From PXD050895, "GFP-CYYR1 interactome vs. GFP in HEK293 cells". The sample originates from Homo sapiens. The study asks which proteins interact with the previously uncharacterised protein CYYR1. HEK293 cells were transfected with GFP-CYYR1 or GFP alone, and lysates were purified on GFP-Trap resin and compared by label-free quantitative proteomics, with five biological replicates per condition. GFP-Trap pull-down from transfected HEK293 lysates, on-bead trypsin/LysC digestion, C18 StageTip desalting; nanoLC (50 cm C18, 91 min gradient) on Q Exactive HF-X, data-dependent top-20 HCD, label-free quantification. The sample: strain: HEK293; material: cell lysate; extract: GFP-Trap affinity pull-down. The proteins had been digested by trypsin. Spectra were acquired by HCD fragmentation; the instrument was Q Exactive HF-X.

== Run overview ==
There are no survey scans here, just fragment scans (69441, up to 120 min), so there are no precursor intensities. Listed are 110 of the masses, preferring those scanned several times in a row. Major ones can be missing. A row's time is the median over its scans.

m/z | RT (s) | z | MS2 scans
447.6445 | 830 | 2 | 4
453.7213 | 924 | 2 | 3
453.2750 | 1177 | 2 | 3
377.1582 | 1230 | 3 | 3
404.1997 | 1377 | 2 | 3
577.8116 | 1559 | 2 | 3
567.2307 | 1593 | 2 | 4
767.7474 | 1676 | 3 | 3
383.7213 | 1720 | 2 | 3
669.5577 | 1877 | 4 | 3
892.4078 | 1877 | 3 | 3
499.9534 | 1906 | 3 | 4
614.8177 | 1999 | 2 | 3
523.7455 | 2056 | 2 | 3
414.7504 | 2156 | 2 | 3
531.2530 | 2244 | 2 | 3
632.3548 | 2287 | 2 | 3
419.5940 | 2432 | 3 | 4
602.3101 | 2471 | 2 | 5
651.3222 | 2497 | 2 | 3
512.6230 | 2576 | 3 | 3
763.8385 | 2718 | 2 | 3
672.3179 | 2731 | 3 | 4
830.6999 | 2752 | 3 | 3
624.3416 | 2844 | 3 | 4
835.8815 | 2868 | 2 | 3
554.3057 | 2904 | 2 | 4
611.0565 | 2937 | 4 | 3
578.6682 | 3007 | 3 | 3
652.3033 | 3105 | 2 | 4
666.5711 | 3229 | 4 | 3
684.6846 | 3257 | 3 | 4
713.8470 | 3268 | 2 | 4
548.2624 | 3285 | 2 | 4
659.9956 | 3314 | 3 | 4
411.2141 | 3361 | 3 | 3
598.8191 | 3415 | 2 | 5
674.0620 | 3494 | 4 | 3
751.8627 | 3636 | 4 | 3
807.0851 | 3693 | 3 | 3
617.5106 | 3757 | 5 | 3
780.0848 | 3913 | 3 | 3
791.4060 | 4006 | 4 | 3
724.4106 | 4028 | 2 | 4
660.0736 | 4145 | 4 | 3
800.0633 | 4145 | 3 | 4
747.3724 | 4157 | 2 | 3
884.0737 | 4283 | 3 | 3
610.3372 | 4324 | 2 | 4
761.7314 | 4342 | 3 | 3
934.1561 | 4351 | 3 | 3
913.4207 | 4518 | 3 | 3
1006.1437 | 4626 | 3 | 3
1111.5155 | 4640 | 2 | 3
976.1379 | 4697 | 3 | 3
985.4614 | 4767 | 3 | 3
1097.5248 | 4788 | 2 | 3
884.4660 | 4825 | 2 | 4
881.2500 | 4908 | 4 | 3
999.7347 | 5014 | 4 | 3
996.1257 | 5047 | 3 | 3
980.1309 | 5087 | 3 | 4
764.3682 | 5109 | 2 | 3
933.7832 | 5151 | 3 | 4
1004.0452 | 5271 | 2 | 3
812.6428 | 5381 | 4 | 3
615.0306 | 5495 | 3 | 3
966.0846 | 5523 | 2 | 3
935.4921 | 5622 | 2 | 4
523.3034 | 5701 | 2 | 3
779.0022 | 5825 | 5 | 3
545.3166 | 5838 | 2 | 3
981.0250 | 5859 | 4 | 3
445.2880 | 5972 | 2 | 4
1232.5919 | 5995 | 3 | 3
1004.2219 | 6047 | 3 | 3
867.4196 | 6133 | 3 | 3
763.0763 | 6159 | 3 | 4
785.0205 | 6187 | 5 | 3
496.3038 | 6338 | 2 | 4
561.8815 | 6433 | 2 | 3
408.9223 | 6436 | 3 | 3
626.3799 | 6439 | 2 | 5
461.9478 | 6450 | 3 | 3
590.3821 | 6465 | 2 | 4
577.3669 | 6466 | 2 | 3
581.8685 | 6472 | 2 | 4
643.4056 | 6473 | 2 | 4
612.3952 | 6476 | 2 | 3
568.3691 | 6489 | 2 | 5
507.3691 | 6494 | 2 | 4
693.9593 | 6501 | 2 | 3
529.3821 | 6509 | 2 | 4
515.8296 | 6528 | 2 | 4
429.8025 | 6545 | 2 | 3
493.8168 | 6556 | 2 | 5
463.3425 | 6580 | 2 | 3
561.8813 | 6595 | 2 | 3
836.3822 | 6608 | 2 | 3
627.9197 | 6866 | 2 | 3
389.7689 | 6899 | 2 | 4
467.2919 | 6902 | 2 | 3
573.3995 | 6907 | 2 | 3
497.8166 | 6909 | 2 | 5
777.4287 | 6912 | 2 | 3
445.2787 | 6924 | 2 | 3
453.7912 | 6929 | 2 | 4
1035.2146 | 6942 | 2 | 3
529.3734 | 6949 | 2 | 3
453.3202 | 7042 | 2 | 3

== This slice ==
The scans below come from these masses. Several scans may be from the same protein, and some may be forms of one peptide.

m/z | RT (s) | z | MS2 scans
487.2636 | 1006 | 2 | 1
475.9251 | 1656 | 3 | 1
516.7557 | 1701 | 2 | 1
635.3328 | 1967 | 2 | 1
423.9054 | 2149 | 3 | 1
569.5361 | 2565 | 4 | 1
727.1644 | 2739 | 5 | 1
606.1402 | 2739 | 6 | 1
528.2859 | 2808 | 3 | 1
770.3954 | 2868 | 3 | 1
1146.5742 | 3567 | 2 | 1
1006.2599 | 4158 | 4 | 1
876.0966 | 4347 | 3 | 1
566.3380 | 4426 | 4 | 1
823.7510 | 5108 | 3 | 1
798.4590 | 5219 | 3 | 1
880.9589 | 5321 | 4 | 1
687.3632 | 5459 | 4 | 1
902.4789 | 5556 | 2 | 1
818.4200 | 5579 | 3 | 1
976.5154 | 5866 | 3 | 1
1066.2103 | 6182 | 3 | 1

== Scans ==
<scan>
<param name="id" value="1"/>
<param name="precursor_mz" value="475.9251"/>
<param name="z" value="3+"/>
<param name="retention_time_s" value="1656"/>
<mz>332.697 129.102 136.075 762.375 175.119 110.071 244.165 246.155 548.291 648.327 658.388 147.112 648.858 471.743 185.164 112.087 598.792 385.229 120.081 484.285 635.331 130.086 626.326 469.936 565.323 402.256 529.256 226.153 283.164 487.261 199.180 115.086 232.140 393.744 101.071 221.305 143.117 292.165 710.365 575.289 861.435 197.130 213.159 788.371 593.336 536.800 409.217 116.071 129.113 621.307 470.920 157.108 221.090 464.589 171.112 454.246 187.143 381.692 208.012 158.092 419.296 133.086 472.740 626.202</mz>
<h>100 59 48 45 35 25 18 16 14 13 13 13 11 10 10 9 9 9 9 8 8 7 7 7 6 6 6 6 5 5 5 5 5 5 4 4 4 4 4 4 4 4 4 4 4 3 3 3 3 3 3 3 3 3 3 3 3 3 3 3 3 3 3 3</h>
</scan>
Possible sequences:
#1 IVRDYDVYARR (firm, 99%)
Ion assignments: y5²⁺ (332.697) | imm. Y (136.075) | b6 (762.375) | y1 (175.119) | y4-NH3 (548.291) | y10-NH3²⁺ (648.327) | y7²⁺ (471.743) | a2 (185.164) | imm. R-NH3 (112.087) | y9-NH3²⁺ (598.792) | y3-NH3 (385.229) | b4 (484.285) | b10²⁺ (626.326) | y4 (565.323) | y3 (402.256) | y8²⁺ (529.256) | y4²⁺ (283.164) | b7 (861.435) | b2 (213.159) | imm. R (129.113) | y1-H2O (157.108) | b6²⁺ (381.692) | y1-NH3 (158.092)

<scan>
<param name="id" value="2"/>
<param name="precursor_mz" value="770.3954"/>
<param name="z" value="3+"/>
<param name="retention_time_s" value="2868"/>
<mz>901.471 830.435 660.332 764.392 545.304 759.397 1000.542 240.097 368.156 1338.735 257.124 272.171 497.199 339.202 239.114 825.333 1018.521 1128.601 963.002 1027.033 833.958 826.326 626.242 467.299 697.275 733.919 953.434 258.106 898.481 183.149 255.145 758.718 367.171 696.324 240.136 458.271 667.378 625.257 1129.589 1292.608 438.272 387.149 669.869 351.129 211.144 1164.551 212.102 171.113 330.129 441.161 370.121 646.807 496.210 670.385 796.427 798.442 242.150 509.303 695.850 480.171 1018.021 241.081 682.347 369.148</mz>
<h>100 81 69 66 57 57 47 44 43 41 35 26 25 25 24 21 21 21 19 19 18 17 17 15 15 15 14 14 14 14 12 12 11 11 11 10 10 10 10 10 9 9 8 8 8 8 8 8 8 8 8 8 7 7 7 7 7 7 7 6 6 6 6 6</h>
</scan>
Possible sequences:
#1 QQQEEAEKPLQVAAVDSSVPR (firm, 99%)
Ion assignments: y9 (901.471) | y8 (830.435) | y6 (660.332) | parent-H2O³⁺ (764.392) | y5 (545.304) | y7 (759.397) | y10 (1000.542) | b2-NH3 (240.097) | b3-NH3 (368.156) | y13 (1338.735) | b2 (257.124) | y2 (272.171) | b4-NH3 (497.199) | int. PLQ (339.202) | b2-H2O (239.114) | b7-H2O (825.333) | y19-NH3²⁺ (1018.521) | y11 (1128.601) | y18²⁺ (963.002) | y19²⁺ (1027.033) | y16²⁺ (833.958) | b7-NH3 (826.326) | b5-NH3 (626.242) | int. KPLQ (467.299) | b6-NH3 (697.275) | y14²⁺ (733.919) | b8-H2O (953.434) | int. QE (258.106) | y17²⁺ (898.481) | int. PL-CO (183.149) | y2-NH3 (255.145) | b3-H2O (367.171) | y4 (458.271) | b5-H2O (625.257) | b11-NH3 (1292.608) | int. PLQV (438.272) | int. QEE (387.149) | y13²⁺ (669.869) | int. PL (211.144) | b10-NH3 (1164.551) | int. VA (171.113) | int. EEA (330.129) | b11-NH3²⁺ (646.807) | b4-H2O (496.210) | y15²⁺ (798.442) | int. LQ (242.150) | b12-H2O²⁺ (695.850) | y19-H2O²⁺ (1018.021)

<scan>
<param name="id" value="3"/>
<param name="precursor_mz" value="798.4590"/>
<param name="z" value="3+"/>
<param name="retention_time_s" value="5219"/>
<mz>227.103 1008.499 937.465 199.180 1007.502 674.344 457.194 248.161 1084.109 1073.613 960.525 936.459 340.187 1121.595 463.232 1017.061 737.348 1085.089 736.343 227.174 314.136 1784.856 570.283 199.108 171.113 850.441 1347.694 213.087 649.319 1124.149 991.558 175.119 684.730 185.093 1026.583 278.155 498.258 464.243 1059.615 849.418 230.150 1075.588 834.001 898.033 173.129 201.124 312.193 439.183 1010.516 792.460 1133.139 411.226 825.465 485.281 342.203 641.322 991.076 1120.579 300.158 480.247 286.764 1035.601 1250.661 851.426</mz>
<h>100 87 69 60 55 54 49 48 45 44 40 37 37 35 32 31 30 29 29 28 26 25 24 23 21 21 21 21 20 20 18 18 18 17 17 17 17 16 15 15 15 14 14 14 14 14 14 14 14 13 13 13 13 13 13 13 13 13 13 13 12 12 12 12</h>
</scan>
Possible sequences:
#1 LLDAWQGRPGASVGRLLELLTK (good, 90%)
Ion assignments: a2 (199.180) | y2 (248.161) | y20²⁺ (1084.109) | b20²⁺ (1073.613) | b18²⁺ (960.525) | b19²⁺ (1017.061) | b2 (227.174) | b21²⁺ (1124.149) | y19³⁺ (684.730) | y19²⁺ (1026.583) | y2-H2O (230.150) | y20-NH3²⁺ (1075.588) | y16²⁺ (834.001) | y17²⁺ (898.033) | parent-H2O³⁺ (792.460) | b3 (342.203) | y18²⁺ (991.076) | int. LDA (300.158)

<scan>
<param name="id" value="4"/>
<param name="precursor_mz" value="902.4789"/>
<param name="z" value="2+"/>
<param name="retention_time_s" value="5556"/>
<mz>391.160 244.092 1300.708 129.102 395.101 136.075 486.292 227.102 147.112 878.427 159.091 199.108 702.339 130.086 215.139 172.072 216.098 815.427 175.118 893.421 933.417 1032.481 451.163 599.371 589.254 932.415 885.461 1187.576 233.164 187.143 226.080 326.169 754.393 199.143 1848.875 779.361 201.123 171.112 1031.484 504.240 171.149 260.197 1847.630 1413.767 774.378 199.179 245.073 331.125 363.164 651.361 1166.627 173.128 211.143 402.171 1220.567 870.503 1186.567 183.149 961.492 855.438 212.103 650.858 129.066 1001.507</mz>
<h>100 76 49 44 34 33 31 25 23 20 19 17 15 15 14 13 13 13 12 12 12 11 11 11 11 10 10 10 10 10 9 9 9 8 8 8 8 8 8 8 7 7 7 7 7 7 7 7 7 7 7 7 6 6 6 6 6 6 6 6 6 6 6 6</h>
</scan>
Possible sequences:
#1 NEFIPTNFEILPLEK (firm, 98%)
Ion assignments: b3 (391.160) | b2 (244.092) | y11 (1300.708) | y1-H2O (129.102) | y4 (486.292) | y1 (147.112) | int. PT (199.108) | b6 (702.339) | y1-NH3 (130.086) | a2 (216.098) | y5 (599.371) | b10-H2O (1187.576) | b2-H2O (226.080) | int. PT-CO (171.112) | b4 (504.240) | a3 (363.164) | y11²⁺ M+1 (651.361) | int. IP (211.143) | int. IP-CO (183.149) | y11²⁺ (650.858)

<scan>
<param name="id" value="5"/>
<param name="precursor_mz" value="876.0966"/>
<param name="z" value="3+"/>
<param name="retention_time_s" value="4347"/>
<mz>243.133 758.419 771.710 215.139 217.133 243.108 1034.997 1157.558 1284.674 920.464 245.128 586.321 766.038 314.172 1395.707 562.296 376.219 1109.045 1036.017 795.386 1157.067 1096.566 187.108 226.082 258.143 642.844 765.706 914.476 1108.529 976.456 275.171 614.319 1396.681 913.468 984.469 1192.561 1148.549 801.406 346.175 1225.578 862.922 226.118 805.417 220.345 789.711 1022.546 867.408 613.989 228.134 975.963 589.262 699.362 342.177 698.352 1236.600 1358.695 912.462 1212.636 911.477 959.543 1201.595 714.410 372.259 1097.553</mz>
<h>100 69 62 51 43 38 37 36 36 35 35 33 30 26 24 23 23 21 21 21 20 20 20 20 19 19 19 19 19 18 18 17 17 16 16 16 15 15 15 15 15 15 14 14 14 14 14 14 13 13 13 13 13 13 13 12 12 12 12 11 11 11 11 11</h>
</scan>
Possible sequences:
#1 LEAPFTQDDTLGLENSHPVWTQK (firm, 99%)
Ion assignments: b2 (243.133) | y6 (758.419) | y20³⁺ (771.710) | a2 (215.139) | int. PF-CO (217.133) | y18²⁺ (1034.997) | y16²⁺ (920.464) | int. PF (245.128) | b3 (314.172) | y12 (1395.707) | y4 (562.296) | y3 (376.219) | y21³⁺ (795.386) | y20²⁺ (1157.067) | y9 (1096.566) | y2-NH3 (258.143) | y19²⁺ (1108.529) | y17-NH3²⁺ M+1 (976.456) | y2 (275.171) | y17²⁺ (984.469) | y21²⁺ (1192.561) | y20-NH3²⁺ (1148.549) | int. PFT (346.175) | y10 (1225.578) | y15²⁺ (862.922) | y14²⁺ (805.417) | y17-NH3²⁺ (975.963) | int. PFTQD (589.262) | y12²⁺ (698.352)

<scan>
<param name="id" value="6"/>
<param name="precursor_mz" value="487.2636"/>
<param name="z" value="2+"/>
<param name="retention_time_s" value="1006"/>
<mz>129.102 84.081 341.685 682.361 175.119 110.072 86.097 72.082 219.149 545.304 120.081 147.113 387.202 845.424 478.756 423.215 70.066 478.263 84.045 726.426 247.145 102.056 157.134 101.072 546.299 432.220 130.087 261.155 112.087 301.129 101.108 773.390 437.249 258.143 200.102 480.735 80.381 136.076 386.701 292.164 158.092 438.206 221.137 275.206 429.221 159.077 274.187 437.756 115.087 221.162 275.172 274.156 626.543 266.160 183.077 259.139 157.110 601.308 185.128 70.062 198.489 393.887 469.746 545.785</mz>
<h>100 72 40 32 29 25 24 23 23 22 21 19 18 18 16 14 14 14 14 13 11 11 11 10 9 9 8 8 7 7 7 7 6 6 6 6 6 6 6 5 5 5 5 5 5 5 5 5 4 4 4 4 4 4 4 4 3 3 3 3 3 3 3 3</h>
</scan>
Possible sequences:
#1 KYHLQER (firm, 99%)
Ion assignments: imm. K-NH3 (84.081) | y5²⁺ (341.685) | y5 (682.361) | y1 (175.119) | imm. H (110.072) | imm. L/I (86.097) | y4 (545.304) | y6 (845.424) | parent-NH3²⁺ (478.756) | y6²⁺ (423.215) | parent-H2O²⁺ (478.263) | imm. E-H2O (84.045) | imm. E (102.056) | imm. Q (101.072) | y3 (432.220) | imm. R-NH3 (112.087) | a1 (101.108) | imm. Y (136.076) | b2 (292.164) | y1-NH3 (158.092) | b3 (429.221) | b2-H2O (274.156) | y1-H2O (157.110)

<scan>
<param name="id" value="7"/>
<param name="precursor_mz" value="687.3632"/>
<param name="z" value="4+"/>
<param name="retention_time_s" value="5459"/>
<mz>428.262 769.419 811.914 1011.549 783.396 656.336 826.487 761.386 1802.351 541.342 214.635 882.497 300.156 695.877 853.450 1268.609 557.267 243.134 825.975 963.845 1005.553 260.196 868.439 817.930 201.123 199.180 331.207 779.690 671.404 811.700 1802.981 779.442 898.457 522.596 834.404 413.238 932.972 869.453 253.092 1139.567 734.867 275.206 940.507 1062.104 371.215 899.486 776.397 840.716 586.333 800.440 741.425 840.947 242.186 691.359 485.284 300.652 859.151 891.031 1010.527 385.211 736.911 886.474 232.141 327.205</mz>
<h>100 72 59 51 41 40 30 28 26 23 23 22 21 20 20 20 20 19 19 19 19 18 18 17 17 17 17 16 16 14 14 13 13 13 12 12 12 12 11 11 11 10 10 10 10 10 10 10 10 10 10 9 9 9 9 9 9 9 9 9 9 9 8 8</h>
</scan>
Possible sequences:
#1 LGRDDVLLELGPSIEEDCQKYILK (firm, 99%)
Ion assignments: b7 (769.419) | y14²⁺ (811.914) | b9 (1011.549) | y13²⁺ (783.396) | b6 (656.336) | b8 (882.497) | int. ELG (300.156) | y10 (1268.609) | b5 (557.267) | y2 (260.196) | y15²⁺ (868.439) | y13³⁺ (522.596) | int. LELG (413.238) | y16²⁺ (932.972) | y9 (1139.567) | y12²⁺ (734.867) | a7 (741.425) | y2-H2O (242.186) | y11²⁺ (691.359) | y8 (1010.527) | b7²⁺ (385.211)

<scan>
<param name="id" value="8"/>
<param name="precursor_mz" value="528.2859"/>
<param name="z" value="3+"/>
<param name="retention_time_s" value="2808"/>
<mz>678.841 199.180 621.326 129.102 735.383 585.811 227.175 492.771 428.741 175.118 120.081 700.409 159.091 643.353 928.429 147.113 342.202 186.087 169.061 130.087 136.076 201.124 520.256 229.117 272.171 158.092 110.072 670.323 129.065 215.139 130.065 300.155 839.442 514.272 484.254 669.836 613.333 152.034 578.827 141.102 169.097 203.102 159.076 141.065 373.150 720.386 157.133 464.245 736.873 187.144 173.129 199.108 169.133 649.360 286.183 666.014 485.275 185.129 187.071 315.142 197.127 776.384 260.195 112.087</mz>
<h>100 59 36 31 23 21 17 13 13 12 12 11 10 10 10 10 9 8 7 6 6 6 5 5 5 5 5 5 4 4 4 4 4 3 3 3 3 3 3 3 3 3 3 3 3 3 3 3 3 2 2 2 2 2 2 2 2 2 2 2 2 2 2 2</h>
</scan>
Relative to scan 3, this peptide measures about 810.52 Da lighter. Shared peaks include that scan's b2 and b3. Shifted by that mass, divided by the ion's charge: scan 3's y16²⁺ to 428.741 (y9²⁺ here), y17²⁺ to 492.771 (y10²⁺ here), y18²⁺ to 585.811 (y11²⁺ here), y19²⁺ to 621.326 (y12²⁺ here), y20²⁺ to 678.841 (y13²⁺ here).
Possible sequences:
#1 LLDAWQGRPGASVGR (firm, 99%)
Ion assignments: y13²⁺ (678.841) | a2 (199.180) | y12²⁺ (621.326) | y14²⁺ (735.383) | y11²⁺ (585.811) | b2 (227.175) | y10²⁺ (492.771) | y9²⁺ (428.741) | y1 (175.118) | imm. W (159.091) | y7 (643.353) | b3 (342.202) | int. QG (186.087) | int. LD-CO (201.124) | int. LD (229.117) | y1-NH3 (158.092) | y13-NH3²⁺ (670.323) | int. GA (129.065) | int. LDA (300.155) | y9-NH3 (839.442) | y10-NH3²⁺ (484.254) | y13-H2O²⁺ (669.836) | int. AS (159.076) | int. AS-H2O (141.065) | int. DAW (373.150) | int. DA (187.071) | int. WQ (315.142) | imm. R-NH3 (112.087)

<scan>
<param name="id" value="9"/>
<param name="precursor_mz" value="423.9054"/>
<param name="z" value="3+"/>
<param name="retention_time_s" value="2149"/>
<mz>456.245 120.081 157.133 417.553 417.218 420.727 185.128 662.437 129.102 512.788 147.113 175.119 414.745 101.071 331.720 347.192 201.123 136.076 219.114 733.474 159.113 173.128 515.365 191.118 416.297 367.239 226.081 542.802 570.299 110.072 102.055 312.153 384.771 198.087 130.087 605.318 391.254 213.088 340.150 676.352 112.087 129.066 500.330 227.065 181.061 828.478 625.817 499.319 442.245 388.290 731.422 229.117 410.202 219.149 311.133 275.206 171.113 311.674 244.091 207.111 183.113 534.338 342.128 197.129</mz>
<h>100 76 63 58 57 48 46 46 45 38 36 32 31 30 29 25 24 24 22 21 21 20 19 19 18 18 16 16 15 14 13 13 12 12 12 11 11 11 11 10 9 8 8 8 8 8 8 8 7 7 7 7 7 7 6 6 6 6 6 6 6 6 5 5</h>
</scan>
Possible sequences:
#1 QEAIPDEVIKK (good, 90%)
Ion assignments: y1-H2O (129.102) | y1 (147.113) | y7²⁺ (414.745) | a1 (101.071) | imm. E (102.055) | y1-NH3 (130.087) | y7 (828.478) | y3 (388.290) | y6 (731.422) | b3-H2O (311.133) | y2 (275.206)

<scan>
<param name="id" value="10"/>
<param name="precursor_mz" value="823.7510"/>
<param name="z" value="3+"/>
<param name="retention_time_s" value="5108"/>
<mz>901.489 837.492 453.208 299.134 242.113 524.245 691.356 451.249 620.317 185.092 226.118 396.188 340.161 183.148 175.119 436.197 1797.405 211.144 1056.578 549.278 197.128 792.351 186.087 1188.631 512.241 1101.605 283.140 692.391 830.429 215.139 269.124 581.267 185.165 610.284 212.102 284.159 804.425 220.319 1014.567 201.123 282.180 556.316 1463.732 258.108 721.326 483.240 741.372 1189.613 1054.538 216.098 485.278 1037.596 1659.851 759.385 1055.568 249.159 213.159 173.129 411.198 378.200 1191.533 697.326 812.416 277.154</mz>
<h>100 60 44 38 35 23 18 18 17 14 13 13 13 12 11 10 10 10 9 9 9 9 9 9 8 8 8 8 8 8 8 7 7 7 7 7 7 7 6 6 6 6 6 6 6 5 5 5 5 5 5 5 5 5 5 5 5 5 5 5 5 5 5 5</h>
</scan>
Possible sequences:
#1 (ac)-AAGGPGAGSAAPVSSTSSLPLAALNM(ox)R (firm, 99%)
Ion assignments: y8 (901.489) | y8-CH4SO (837.492) | b6 (453.208) | b4 (299.134) | b3 (242.113) | b7 (524.245) | y6 (691.356) | y8²⁺ (451.249) | y5 (620.317) | b2 (185.092) | int. PGA (226.118) | b5 (396.188) | int. LP-CO (183.148) | y1 (175.119) | y3 (436.197) | int. LP (211.144) | y4 (549.278) | int. PV (197.128) | b11-H2O (792.351) | int. AGG (186.087) | y11 (1188.631) | y10 (1101.605) | int. AGGP (283.140) | y16²⁺ (830.429) | int. GGPG (269.124) | b8 (581.267) | int. GGP (212.102) | int. PVS (284.159) | y7 (804.425) | y9 (1014.567) | int. SL (201.123) | int. PLA (282.180) | y5-CH4SO (556.316) | y14 (1463.732) | b10-H2O (721.326) | int. AGS (216.098) | y16 (1659.851) | int. SL-CO (173.129)

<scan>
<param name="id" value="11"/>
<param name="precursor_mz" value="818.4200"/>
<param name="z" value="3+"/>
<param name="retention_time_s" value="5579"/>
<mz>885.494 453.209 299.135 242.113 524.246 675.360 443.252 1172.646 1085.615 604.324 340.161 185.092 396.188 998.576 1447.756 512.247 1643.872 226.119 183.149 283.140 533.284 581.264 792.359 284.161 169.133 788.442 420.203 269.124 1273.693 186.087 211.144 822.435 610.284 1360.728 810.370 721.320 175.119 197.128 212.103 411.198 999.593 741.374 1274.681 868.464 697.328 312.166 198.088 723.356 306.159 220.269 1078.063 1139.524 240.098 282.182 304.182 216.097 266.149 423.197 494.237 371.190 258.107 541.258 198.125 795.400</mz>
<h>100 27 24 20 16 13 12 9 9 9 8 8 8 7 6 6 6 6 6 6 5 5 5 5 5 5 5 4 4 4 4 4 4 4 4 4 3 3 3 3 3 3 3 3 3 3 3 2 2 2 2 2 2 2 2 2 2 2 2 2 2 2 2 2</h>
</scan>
Compared with scan 10, the neutral mass is about 15.99 Da lighter. Shared peaks include scan 10's b2, b3, b4, b5, b6, b7, b8 and y1. Moved by the same mass: that scan's y3 to 420.203, y4 to 533.284, y5 to 604.324, y6 to 675.360, y7 to 788.442.
Possible sequences:
#1 (ac)-AAGGPGAGSAAPVSSTSSLPLAALNMR (firm, 99%)
Ion assignments: y8 (885.494) | b6 (453.209) | b4 (299.135) | b3 (242.113) | b7 (524.246) | y6 (675.360) | y8²⁺ (443.252) | y11 (1172.646) | y10 (1085.615) | y5 (604.324) | b2 (185.092) | b5 (396.188) | y9 (998.576) | y14 (1447.756) | y16 (1643.872) | int. PGA (226.119) | int. LP-CO (183.149) | int. AGGP (283.140) | y4 (533.284) | b8 (581.264) | b11-H2O (792.359) | int. PVS (284.161) | int. PV-CO (169.133) | y7 (788.442) | y3 (420.203) | int. GGPG (269.124) | y12 (1273.693) | int. AGG (186.087) | int. LP (211.144) | y16²⁺ (822.435) | y13 (1360.728) | b11 (810.370) | b10-H2O (721.320) | y1 (175.119) | int. PV (197.128) | int. GGP (212.103) | y8-NH3 (868.464) | int. AGS-H2O (198.088) | y2 (306.159) | y23²⁺ (1078.063) | int. PLA (282.182) | int. AGS (216.097) | int. PVS-H2O (266.149) | int. PVSS (371.190)

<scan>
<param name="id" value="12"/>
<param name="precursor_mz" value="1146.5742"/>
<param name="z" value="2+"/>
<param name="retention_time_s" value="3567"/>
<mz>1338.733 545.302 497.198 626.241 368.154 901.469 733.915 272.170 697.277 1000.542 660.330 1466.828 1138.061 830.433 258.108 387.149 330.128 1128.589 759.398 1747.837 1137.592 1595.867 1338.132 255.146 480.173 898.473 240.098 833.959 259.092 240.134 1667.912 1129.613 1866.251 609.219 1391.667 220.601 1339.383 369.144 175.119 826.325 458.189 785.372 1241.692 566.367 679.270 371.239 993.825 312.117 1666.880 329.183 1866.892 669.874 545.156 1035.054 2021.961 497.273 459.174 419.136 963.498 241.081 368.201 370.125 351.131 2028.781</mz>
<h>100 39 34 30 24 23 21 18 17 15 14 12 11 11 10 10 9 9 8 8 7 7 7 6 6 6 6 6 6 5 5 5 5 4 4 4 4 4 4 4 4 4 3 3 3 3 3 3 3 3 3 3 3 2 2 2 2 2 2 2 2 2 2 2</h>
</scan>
Compared with scan 2, this peptide measures about 17.03 Da lighter. The peaks in common include that scan's y9, y10, y11, y13, y13²⁺, y14²⁺, y16²⁺ and y17²⁺. Moved by the same mass: scan 2's b2 to 240.098.
Possible sequences:
#1 (pyro)-QQQEEAEKPLQVAAVDSSVPR (firm, 99%)
Ion assignments: y13 (1338.733) | y5 (545.302) | b4 (497.198) | b5 (626.241) | b3 (368.154) | y9 (901.469) | y14²⁺ (733.915) | y2 (272.170) | b6 (697.277) | y10 (1000.542) | y6 (660.330) | y14 (1466.828) | parent-NH3²⁺ (1138.061) | y8 (830.433) | int. QE (258.108) | int. QEE (387.149) | int. EEA (330.128) | y11 (1128.589) | y7 (759.398) | b16 (1747.837) | y15 (1595.867) | y2-NH3 (255.146) | b4-NH3 (480.173) | y17²⁺ (898.473) | b2 (240.098) | y16²⁺ (833.959) | int. EE (259.092) | b5-NH3 (609.219) | b12 (1391.667) | y1 (175.119) | b7 (826.325) | int. QEEA (458.189) | y12 (1241.692) | b6-H2O (679.270) | y3 (371.239) | int. EEA-H2O (312.117) | int. AEK (329.183) | y13²⁺ (669.874) | int. EEAE (459.174) | int. EE-H2O (241.081) | b3-NH3 (351.131)

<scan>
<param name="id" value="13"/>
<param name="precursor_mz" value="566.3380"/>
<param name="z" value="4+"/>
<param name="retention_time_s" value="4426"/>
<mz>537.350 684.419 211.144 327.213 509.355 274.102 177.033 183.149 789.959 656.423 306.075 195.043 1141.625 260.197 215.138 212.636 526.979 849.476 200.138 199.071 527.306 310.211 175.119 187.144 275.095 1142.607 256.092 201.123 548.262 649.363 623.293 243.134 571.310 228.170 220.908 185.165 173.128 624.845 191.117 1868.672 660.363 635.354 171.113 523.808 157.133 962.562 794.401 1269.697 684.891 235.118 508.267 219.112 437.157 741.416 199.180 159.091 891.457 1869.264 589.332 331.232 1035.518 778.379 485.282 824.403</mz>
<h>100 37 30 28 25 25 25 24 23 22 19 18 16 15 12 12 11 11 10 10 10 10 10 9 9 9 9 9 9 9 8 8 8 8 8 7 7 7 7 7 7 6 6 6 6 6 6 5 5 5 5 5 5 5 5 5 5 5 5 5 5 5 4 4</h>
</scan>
Possible sequences:
#1 RGLPLFPLVKPHINFMAAKL (good, 90%)
Ion assignments: b5 (537.350) | b6 (684.419) | b3 (327.213) | a5 (509.355) | y14²⁺ (789.959) | a6 (656.423) | y10 (1141.625) | y2 (260.197) | b4²⁺ (212.636) | y14³⁺ (526.979) | int. PLV (310.211) | y10²⁺ (571.310) | y11²⁺ (635.354) | y11 (1269.697) | y12²⁺ (684.891) | y3 (331.232)

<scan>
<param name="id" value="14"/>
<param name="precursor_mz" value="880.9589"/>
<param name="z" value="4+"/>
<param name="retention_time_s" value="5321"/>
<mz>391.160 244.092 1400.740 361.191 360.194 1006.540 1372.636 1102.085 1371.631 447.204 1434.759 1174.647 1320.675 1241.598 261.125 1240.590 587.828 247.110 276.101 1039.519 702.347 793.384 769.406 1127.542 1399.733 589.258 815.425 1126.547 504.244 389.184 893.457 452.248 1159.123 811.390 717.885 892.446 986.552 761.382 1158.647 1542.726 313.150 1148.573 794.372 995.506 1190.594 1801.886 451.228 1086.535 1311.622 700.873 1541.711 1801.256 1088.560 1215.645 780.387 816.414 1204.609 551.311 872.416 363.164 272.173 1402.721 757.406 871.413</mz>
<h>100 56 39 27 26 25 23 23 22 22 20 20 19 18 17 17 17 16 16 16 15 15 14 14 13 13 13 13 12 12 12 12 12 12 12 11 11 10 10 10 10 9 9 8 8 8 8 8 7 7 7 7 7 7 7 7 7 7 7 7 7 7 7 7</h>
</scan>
Compared with scan 4, the neutral mass is about 1716.86 Da heavier. Recurring here: that scan's b2, b3, b4 and b6.
Possible sequences:
#1 NEFIPTNFEILPLEKEATPYPALIKDTAMSK (good, 90%)
Ion assignments: b3 (391.160) | b2 (244.092) | y20²⁺ (1102.085) | y13 (1434.759) | y11 (1174.647) | y12-NH3 (1320.675) | y11²⁺ (587.828) | b6 (702.347) | int. PTNFE (589.258) | b4 (504.244) | y13²⁺ (717.885) | int. PTN (313.150) | y7 (780.387) | a3 (363.164)

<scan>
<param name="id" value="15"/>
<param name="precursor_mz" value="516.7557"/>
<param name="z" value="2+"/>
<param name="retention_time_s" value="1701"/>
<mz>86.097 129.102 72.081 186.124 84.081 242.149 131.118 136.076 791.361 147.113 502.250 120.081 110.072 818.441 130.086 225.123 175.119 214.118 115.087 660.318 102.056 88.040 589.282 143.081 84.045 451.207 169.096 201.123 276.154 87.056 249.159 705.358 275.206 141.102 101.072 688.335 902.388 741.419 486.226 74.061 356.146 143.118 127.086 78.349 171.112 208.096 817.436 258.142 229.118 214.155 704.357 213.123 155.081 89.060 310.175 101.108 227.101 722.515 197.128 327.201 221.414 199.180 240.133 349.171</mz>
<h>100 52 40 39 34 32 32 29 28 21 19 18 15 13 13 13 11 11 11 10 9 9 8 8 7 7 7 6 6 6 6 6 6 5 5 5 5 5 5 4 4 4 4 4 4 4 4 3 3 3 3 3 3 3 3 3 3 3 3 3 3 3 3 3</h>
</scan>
Possible sequences:
#1 LQMASPEEK (firm, 99%)
Ion assignments: imm. L/I (86.097) | y1-H2O (129.102) | imm. K-NH3 (84.081) | b2 (242.149) | y7 (791.361) | y1 (147.113) | y4 (502.250) | y1-NH3 (130.086) | b2-NH3 (225.123) | y6 (660.318) | imm. E (102.056) | y5 (589.282) | imm. E-H2O (84.045) | y8-H2O²⁺ (451.207) | y2 (276.154) | imm. Q (101.072) | y8-NH3 (902.388) | int. PEE (356.146) | y2-H2O (258.142) | a2 (214.155) | imm. K (101.108)

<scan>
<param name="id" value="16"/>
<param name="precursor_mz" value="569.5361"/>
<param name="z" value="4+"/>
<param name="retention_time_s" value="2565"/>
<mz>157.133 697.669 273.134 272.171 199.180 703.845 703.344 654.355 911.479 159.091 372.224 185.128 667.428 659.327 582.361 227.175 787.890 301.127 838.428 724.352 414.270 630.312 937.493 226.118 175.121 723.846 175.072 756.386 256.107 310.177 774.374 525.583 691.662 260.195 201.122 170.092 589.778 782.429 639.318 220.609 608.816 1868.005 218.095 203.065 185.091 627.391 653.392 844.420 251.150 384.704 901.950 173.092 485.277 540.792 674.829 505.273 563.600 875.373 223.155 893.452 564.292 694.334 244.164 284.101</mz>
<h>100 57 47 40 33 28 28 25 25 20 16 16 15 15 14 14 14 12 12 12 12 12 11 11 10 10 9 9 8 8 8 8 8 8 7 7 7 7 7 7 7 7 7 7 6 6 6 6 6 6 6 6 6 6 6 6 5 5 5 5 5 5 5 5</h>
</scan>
Possible sequences:
#1 AIDSSNLKDDYSTAQRVTYK (good, 90%)
Ion assignments: a2 (157.133) | y18³⁺ (697.669) | b2 (185.128) | y17³⁺ (659.327) | y13²⁺ (787.890) | y12²⁺ M+1 (724.352) | y16³⁺ (630.312) | y12²⁺ (723.846) | y2 (310.177) | y10²⁺ (608.816) | y14²⁺ (844.420)
Likely co-fragmented peptide: IIEEAPAPGIK, charge 2, m/z 569.33; its peaks: b2 (227.175) | y2 (260.195) | y4 (414.270) | y6 (582.361) | y7 (653.392) | y9 (911.479)

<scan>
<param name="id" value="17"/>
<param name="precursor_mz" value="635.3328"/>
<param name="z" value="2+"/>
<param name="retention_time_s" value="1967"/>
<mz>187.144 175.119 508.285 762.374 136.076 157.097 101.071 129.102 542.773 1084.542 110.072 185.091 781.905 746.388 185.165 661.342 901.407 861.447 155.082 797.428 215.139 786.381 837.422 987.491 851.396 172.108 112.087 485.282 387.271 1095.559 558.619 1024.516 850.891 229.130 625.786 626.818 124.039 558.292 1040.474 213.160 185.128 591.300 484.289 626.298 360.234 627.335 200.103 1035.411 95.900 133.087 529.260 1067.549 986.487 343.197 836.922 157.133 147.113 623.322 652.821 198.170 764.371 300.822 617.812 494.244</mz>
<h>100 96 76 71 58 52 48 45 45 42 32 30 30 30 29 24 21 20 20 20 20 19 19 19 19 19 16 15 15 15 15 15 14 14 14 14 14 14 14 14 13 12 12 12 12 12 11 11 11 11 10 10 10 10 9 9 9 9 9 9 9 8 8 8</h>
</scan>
Against scan 1, the neutral mass is about 156.10 Da lighter. Recurring here: scan 1's b2, b4, b6, b7 and y1.
Possible sequences:
#1 IVRDYDVYAR (firm, 99%)
Ion assignments: y1 (175.119) | y4 (508.285) | b6 (762.374) | imm. Y (136.076) | a2 (185.165) | y7 (901.407) | b7 (861.447) | y6 (786.381) | imm. R-NH3 (112.087) | b9 (1095.559) | b8 (1024.516) | y2-NH3 (229.130) | parent-NH3²⁺ (626.818) | y8-NH3 (1040.474) | b2 (213.160) | b4 (484.289) | y8²⁺ (529.260) | a9 (1067.549) | y5 (623.322)

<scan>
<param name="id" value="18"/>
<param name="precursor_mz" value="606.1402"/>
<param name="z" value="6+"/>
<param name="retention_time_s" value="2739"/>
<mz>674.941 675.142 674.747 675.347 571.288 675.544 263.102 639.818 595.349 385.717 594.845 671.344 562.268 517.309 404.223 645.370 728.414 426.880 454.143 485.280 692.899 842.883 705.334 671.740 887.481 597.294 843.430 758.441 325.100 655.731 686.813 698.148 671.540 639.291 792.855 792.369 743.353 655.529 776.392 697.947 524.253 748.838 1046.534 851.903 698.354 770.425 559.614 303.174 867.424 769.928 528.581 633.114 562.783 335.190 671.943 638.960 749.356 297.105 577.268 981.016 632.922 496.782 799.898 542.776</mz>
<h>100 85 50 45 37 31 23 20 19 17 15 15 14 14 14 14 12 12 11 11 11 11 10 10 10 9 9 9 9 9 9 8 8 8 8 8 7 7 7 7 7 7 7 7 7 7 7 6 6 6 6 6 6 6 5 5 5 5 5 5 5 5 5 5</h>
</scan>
Possible sequences:
#1 FDPLLRDSPGRPVPVATETSSMHGANETPSGRPR (good, 90%)
Ion assignments: y11²⁺ (571.288) | b2 (263.102) | y12²⁺ (639.818) | y7²⁺ (385.717) | y16³⁺ (562.268) | y12³⁺ (426.880) | y16²⁺ (842.883) | y13²⁺ (705.334) | y18³⁺ M+1 (639.291) | y15²⁺ (792.369) | y7 (770.425) | y15³⁺ (528.581) | y6²⁺ (335.190) | y18³⁺ (638.960) | y10²⁺ (542.776)

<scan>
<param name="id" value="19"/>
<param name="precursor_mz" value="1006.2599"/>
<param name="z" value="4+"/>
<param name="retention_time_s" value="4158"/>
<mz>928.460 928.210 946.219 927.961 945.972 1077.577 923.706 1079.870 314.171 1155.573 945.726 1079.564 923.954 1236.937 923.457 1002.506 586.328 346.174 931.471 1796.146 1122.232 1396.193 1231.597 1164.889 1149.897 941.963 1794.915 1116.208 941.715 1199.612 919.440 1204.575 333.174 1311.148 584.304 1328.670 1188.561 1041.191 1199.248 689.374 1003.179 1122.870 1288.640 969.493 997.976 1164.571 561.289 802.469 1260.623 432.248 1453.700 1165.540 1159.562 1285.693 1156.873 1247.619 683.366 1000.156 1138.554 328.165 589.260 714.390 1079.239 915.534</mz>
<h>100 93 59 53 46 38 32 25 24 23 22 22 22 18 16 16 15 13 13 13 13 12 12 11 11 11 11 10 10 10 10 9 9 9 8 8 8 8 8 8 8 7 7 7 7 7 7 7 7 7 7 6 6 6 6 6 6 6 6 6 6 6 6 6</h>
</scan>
Compared with scan 5, the neutral mass is about 1395.74 Da heavier. Shared peaks include scan 5's b3. Shifted by that mass, divided by the ion's charge: that scan's y12²⁺ to 1396.193 (y24²⁺ here), y20³⁺ to 1236.937 (y32³⁺ here), y21³⁺ to 1260.623 (y33³⁺ here).
Possible sequences:
#1 LEAPFTQDDTLGLENSHPVWTQKENQQLIKEVDAK (good, 90%)
Ion assignments: y32⁴⁺ M+2 (928.460) | y32⁴⁺ M+1 (928.210) | y32⁴⁺ (927.961) | y18²⁺ (1077.577) | b3 (314.171) | y30³⁺ (1155.573) | y32³⁺ (1236.937) | y26³⁺ (1002.506) | y10²⁺ (586.328) | y24²⁺ (1396.193) | b11 (1231.597) | y31³⁺ (1204.575) | y3 (333.174) | y22²⁺ (1311.148) | y6 (689.374) | y5 (561.289) | y7 (802.469) | y33³⁺ (1260.623) | y4 (432.248) | y11 (1285.693) | y8 (915.534)

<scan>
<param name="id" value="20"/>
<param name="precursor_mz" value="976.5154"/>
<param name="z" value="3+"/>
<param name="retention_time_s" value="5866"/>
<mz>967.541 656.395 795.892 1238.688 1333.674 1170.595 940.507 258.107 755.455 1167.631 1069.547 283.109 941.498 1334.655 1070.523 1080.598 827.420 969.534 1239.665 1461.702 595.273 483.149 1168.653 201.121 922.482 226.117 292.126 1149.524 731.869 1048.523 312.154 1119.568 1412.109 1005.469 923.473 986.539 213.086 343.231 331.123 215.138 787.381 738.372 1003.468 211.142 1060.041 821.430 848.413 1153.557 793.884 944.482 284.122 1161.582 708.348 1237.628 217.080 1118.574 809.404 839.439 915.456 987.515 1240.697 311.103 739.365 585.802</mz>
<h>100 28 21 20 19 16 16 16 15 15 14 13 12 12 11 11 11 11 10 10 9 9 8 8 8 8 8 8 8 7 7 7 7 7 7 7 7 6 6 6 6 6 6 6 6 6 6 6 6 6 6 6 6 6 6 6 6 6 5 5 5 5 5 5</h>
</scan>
Possible sequences:
#1 SNEVLRGAIETYQEVASLPDVPADLLK (good, 90%)
Ion assignments: y9 (967.541) | y6 (656.395) | b14²⁺ (795.892) | y12 (1238.688) | b12 (1333.674) | b11 (1170.595) | b9 (940.507) | int. QE (258.107) | y7 (755.455) | y11 (1167.631) | b10 (1069.547) | b25²⁺ (1334.655) | y10 (1080.598) | b8 (827.420) | b13 (1461.702) | int. SL (201.121) | int. YQ (292.126) | int. PDV (312.154) | b9-NH3 (923.473) | int. PD (213.086) | b3 (331.123) | b14-NH3²⁺ (787.381) | b7-H2O (738.372) | int. LP (211.142) | b11-NH3 (1153.557) | int. PAD (284.122) | b8-H2O (809.404) | b17-H2O²⁺ (915.456) | b7-NH3 (739.365) | b11²⁺ (585.802)

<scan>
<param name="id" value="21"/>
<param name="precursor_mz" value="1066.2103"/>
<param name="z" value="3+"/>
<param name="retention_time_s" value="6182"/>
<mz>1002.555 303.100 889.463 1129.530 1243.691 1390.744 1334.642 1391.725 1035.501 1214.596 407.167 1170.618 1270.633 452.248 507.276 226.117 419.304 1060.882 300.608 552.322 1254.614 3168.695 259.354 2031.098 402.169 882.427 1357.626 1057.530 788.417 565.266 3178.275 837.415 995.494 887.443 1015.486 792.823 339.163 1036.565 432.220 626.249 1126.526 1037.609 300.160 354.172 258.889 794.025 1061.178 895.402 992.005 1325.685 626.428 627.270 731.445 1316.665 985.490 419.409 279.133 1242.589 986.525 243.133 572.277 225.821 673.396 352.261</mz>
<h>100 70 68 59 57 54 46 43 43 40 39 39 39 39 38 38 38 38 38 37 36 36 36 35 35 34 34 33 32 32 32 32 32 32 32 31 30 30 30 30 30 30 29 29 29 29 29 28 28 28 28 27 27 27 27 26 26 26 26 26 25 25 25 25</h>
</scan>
Possible sequences:
#1 (ac)-MEVKDANSALLSNYEVFQLLTDLKEQR (good, 90%)
Ion assignments: y8 (1002.555) | b2 (303.100) | y7 (889.463) | y10 (1243.691) | y11 (1390.744) | b11 (1214.596) | b7-NH3²⁺ (407.167) | b3 (402.169) | y6 (788.417) | y3 (432.220) | b16-NH3²⁺ (895.402) | y16²⁺ (992.005) | y23-NH3²⁺ (1325.685) | b5-H2O (627.270) | y5 (673.396)

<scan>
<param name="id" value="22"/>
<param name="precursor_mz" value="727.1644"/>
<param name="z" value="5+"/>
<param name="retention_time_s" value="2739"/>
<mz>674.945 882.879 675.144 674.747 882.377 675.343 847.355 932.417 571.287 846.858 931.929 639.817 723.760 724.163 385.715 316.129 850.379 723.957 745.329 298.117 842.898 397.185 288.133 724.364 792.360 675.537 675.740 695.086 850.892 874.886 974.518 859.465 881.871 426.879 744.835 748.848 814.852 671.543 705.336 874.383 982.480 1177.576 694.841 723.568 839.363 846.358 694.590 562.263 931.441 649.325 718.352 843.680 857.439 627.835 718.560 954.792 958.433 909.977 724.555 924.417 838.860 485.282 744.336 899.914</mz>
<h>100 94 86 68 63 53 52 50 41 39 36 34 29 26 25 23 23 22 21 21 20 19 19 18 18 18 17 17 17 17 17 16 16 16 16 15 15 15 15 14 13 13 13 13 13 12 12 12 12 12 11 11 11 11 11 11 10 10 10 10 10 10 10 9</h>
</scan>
The same neutral mass as scan 18, at another charge and at about the same time. Shared peaks include that scan's y7²⁺, y11²⁺, y12²⁺, y12³⁺, y13²⁺, y15²⁺, y16²⁺ and y16³⁺.
Possible sequences:
#1 FDPLLRDSPGRPVPVATETSSMHGANETPSGRPR (good, 90%)
Ion assignments: y32⁵⁺ M+1 (674.945) | y32⁵⁺ M+2 (675.144) | y32⁵⁺ (674.747) | y32⁵⁺ M+3 (675.343) | y11²⁺ (571.287) | y12²⁺ (639.817) | parent-NH3⁵⁺ (723.760) | parent-NH3⁵⁺ M+2 (724.163) | y7²⁺ (385.715) | parent-NH3⁵⁺ M+1 (723.957) | y16²⁺ (842.898) | parent-NH3⁵⁺ M+3 (724.364) | y15²⁺ (792.360) | b18²⁺ (974.518) | b16²⁺ (859.465) | y12³⁺ (426.879) | y14²⁺ (748.848) | y13²⁺ (705.336) | b22²⁺ (1177.576) | parent-H2O⁵⁺ (723.568) | y16³⁺ (562.263) | b7 (857.439) | b11²⁺ (627.835) | b27³⁺ (954.792) | b17²⁺ (909.977)

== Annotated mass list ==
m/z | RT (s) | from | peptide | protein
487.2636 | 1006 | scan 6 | KYHLQER | PCYT1A
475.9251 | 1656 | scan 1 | IVRDYDVYARR | PCYT1A (or a close relative)
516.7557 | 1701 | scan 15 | LQMASPEEK | PCID2
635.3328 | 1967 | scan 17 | IVRDYDVYAR | PCYT1A (or a close relative)
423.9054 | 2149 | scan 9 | QEAIPDEVIKK | IDE
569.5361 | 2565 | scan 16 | AIDSSNLKDDYSTAQRVTYK | PCID2
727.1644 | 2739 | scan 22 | FDPLLRDSPGRPVPVATETSSMHGANETPSGRPR | TACC3
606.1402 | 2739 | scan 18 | FDPLLRDSPGRPVPVATETSSMHGANETPSGRPR | TACC3
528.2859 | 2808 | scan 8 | LLDAWQGRPGASVGR | MYD88
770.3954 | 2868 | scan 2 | QQQEEAEKPLQVAAVDSSVPR | MYD88
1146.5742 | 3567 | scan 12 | (pyro)-QQQEEAEKPLQVAAVDSSVPR | MYD88
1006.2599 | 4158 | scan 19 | LEAPFTQDDTLGLENSHPVWTQKENQQLIKEVDAK | TACC3
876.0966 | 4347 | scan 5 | LEAPFTQDDTLGLENSHPVWTQK | TACC3
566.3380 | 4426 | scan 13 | RGLPLFPLVKPHINFMAAKL | IDE
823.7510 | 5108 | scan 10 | (ac)-AAGGPGAGSAAPVSSTSSLPLAALNM(ox)R | MYD88
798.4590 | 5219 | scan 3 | LLDAWQGRPGASVGRLLELLTK | MYD88
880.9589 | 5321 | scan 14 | NEFIPTNFEILPLEKEATPYPALIKDTAMSK | IDE
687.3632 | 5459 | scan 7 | LGRDDVLLELGPSIEEDCQKYILK | MYD88
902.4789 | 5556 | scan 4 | NEFIPTNFEILPLEK | IDE
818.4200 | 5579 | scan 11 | (ac)-AAGGPGAGSAAPVSSTSSLPLAALNMR | MYD88
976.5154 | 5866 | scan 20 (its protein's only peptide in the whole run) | SNEVLRGAIETYQEVASLPDVPADLLK | ASPH (rests on one peptide)
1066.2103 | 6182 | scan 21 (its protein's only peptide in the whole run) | (ac)-MEVKDANSALLSNYEVFQLLTDLKEQR | CRCP (rests on one peptide)

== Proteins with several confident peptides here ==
- Scans 1, 6 and 17: 3 peptides of Choline-phosphate cytidylyltransferase A (PCYT1A, P49585). These scans cover residues 209-219 and 239-245 of its 367 residues. 2 of the peptides could also come from a close relative.
- Scans 2, 3, 7, 8, 10, 11 and 12: 5 peptides of Myeloid differentiation primary response protein MyD88 (MYD88, Q99836). These scans cover residues 2-28 and 74-140 of its 296 residues.
- Scans 4, 9, 13 and 14: 4 peptides of Insulin-degrading enzyme (IDE, P14735). These scans cover residues 502-512, 528-558 and 1000-1019 of its 1019 residues.
- Scans 5, 18, 19 and 22: 3 peptides of Transforming acidic coiled-coil-containing protein 3 (TACC3, Q9Y6A5). These scans cover residues 78-112 and 563-596 of its 838 residues.
- Scans 15 and 16: 2 peptides of PCI domain-containing protein 2 (PCID2, Q5JVF3). These scans cover residues 41-49 and 194-213 of its 399 residues.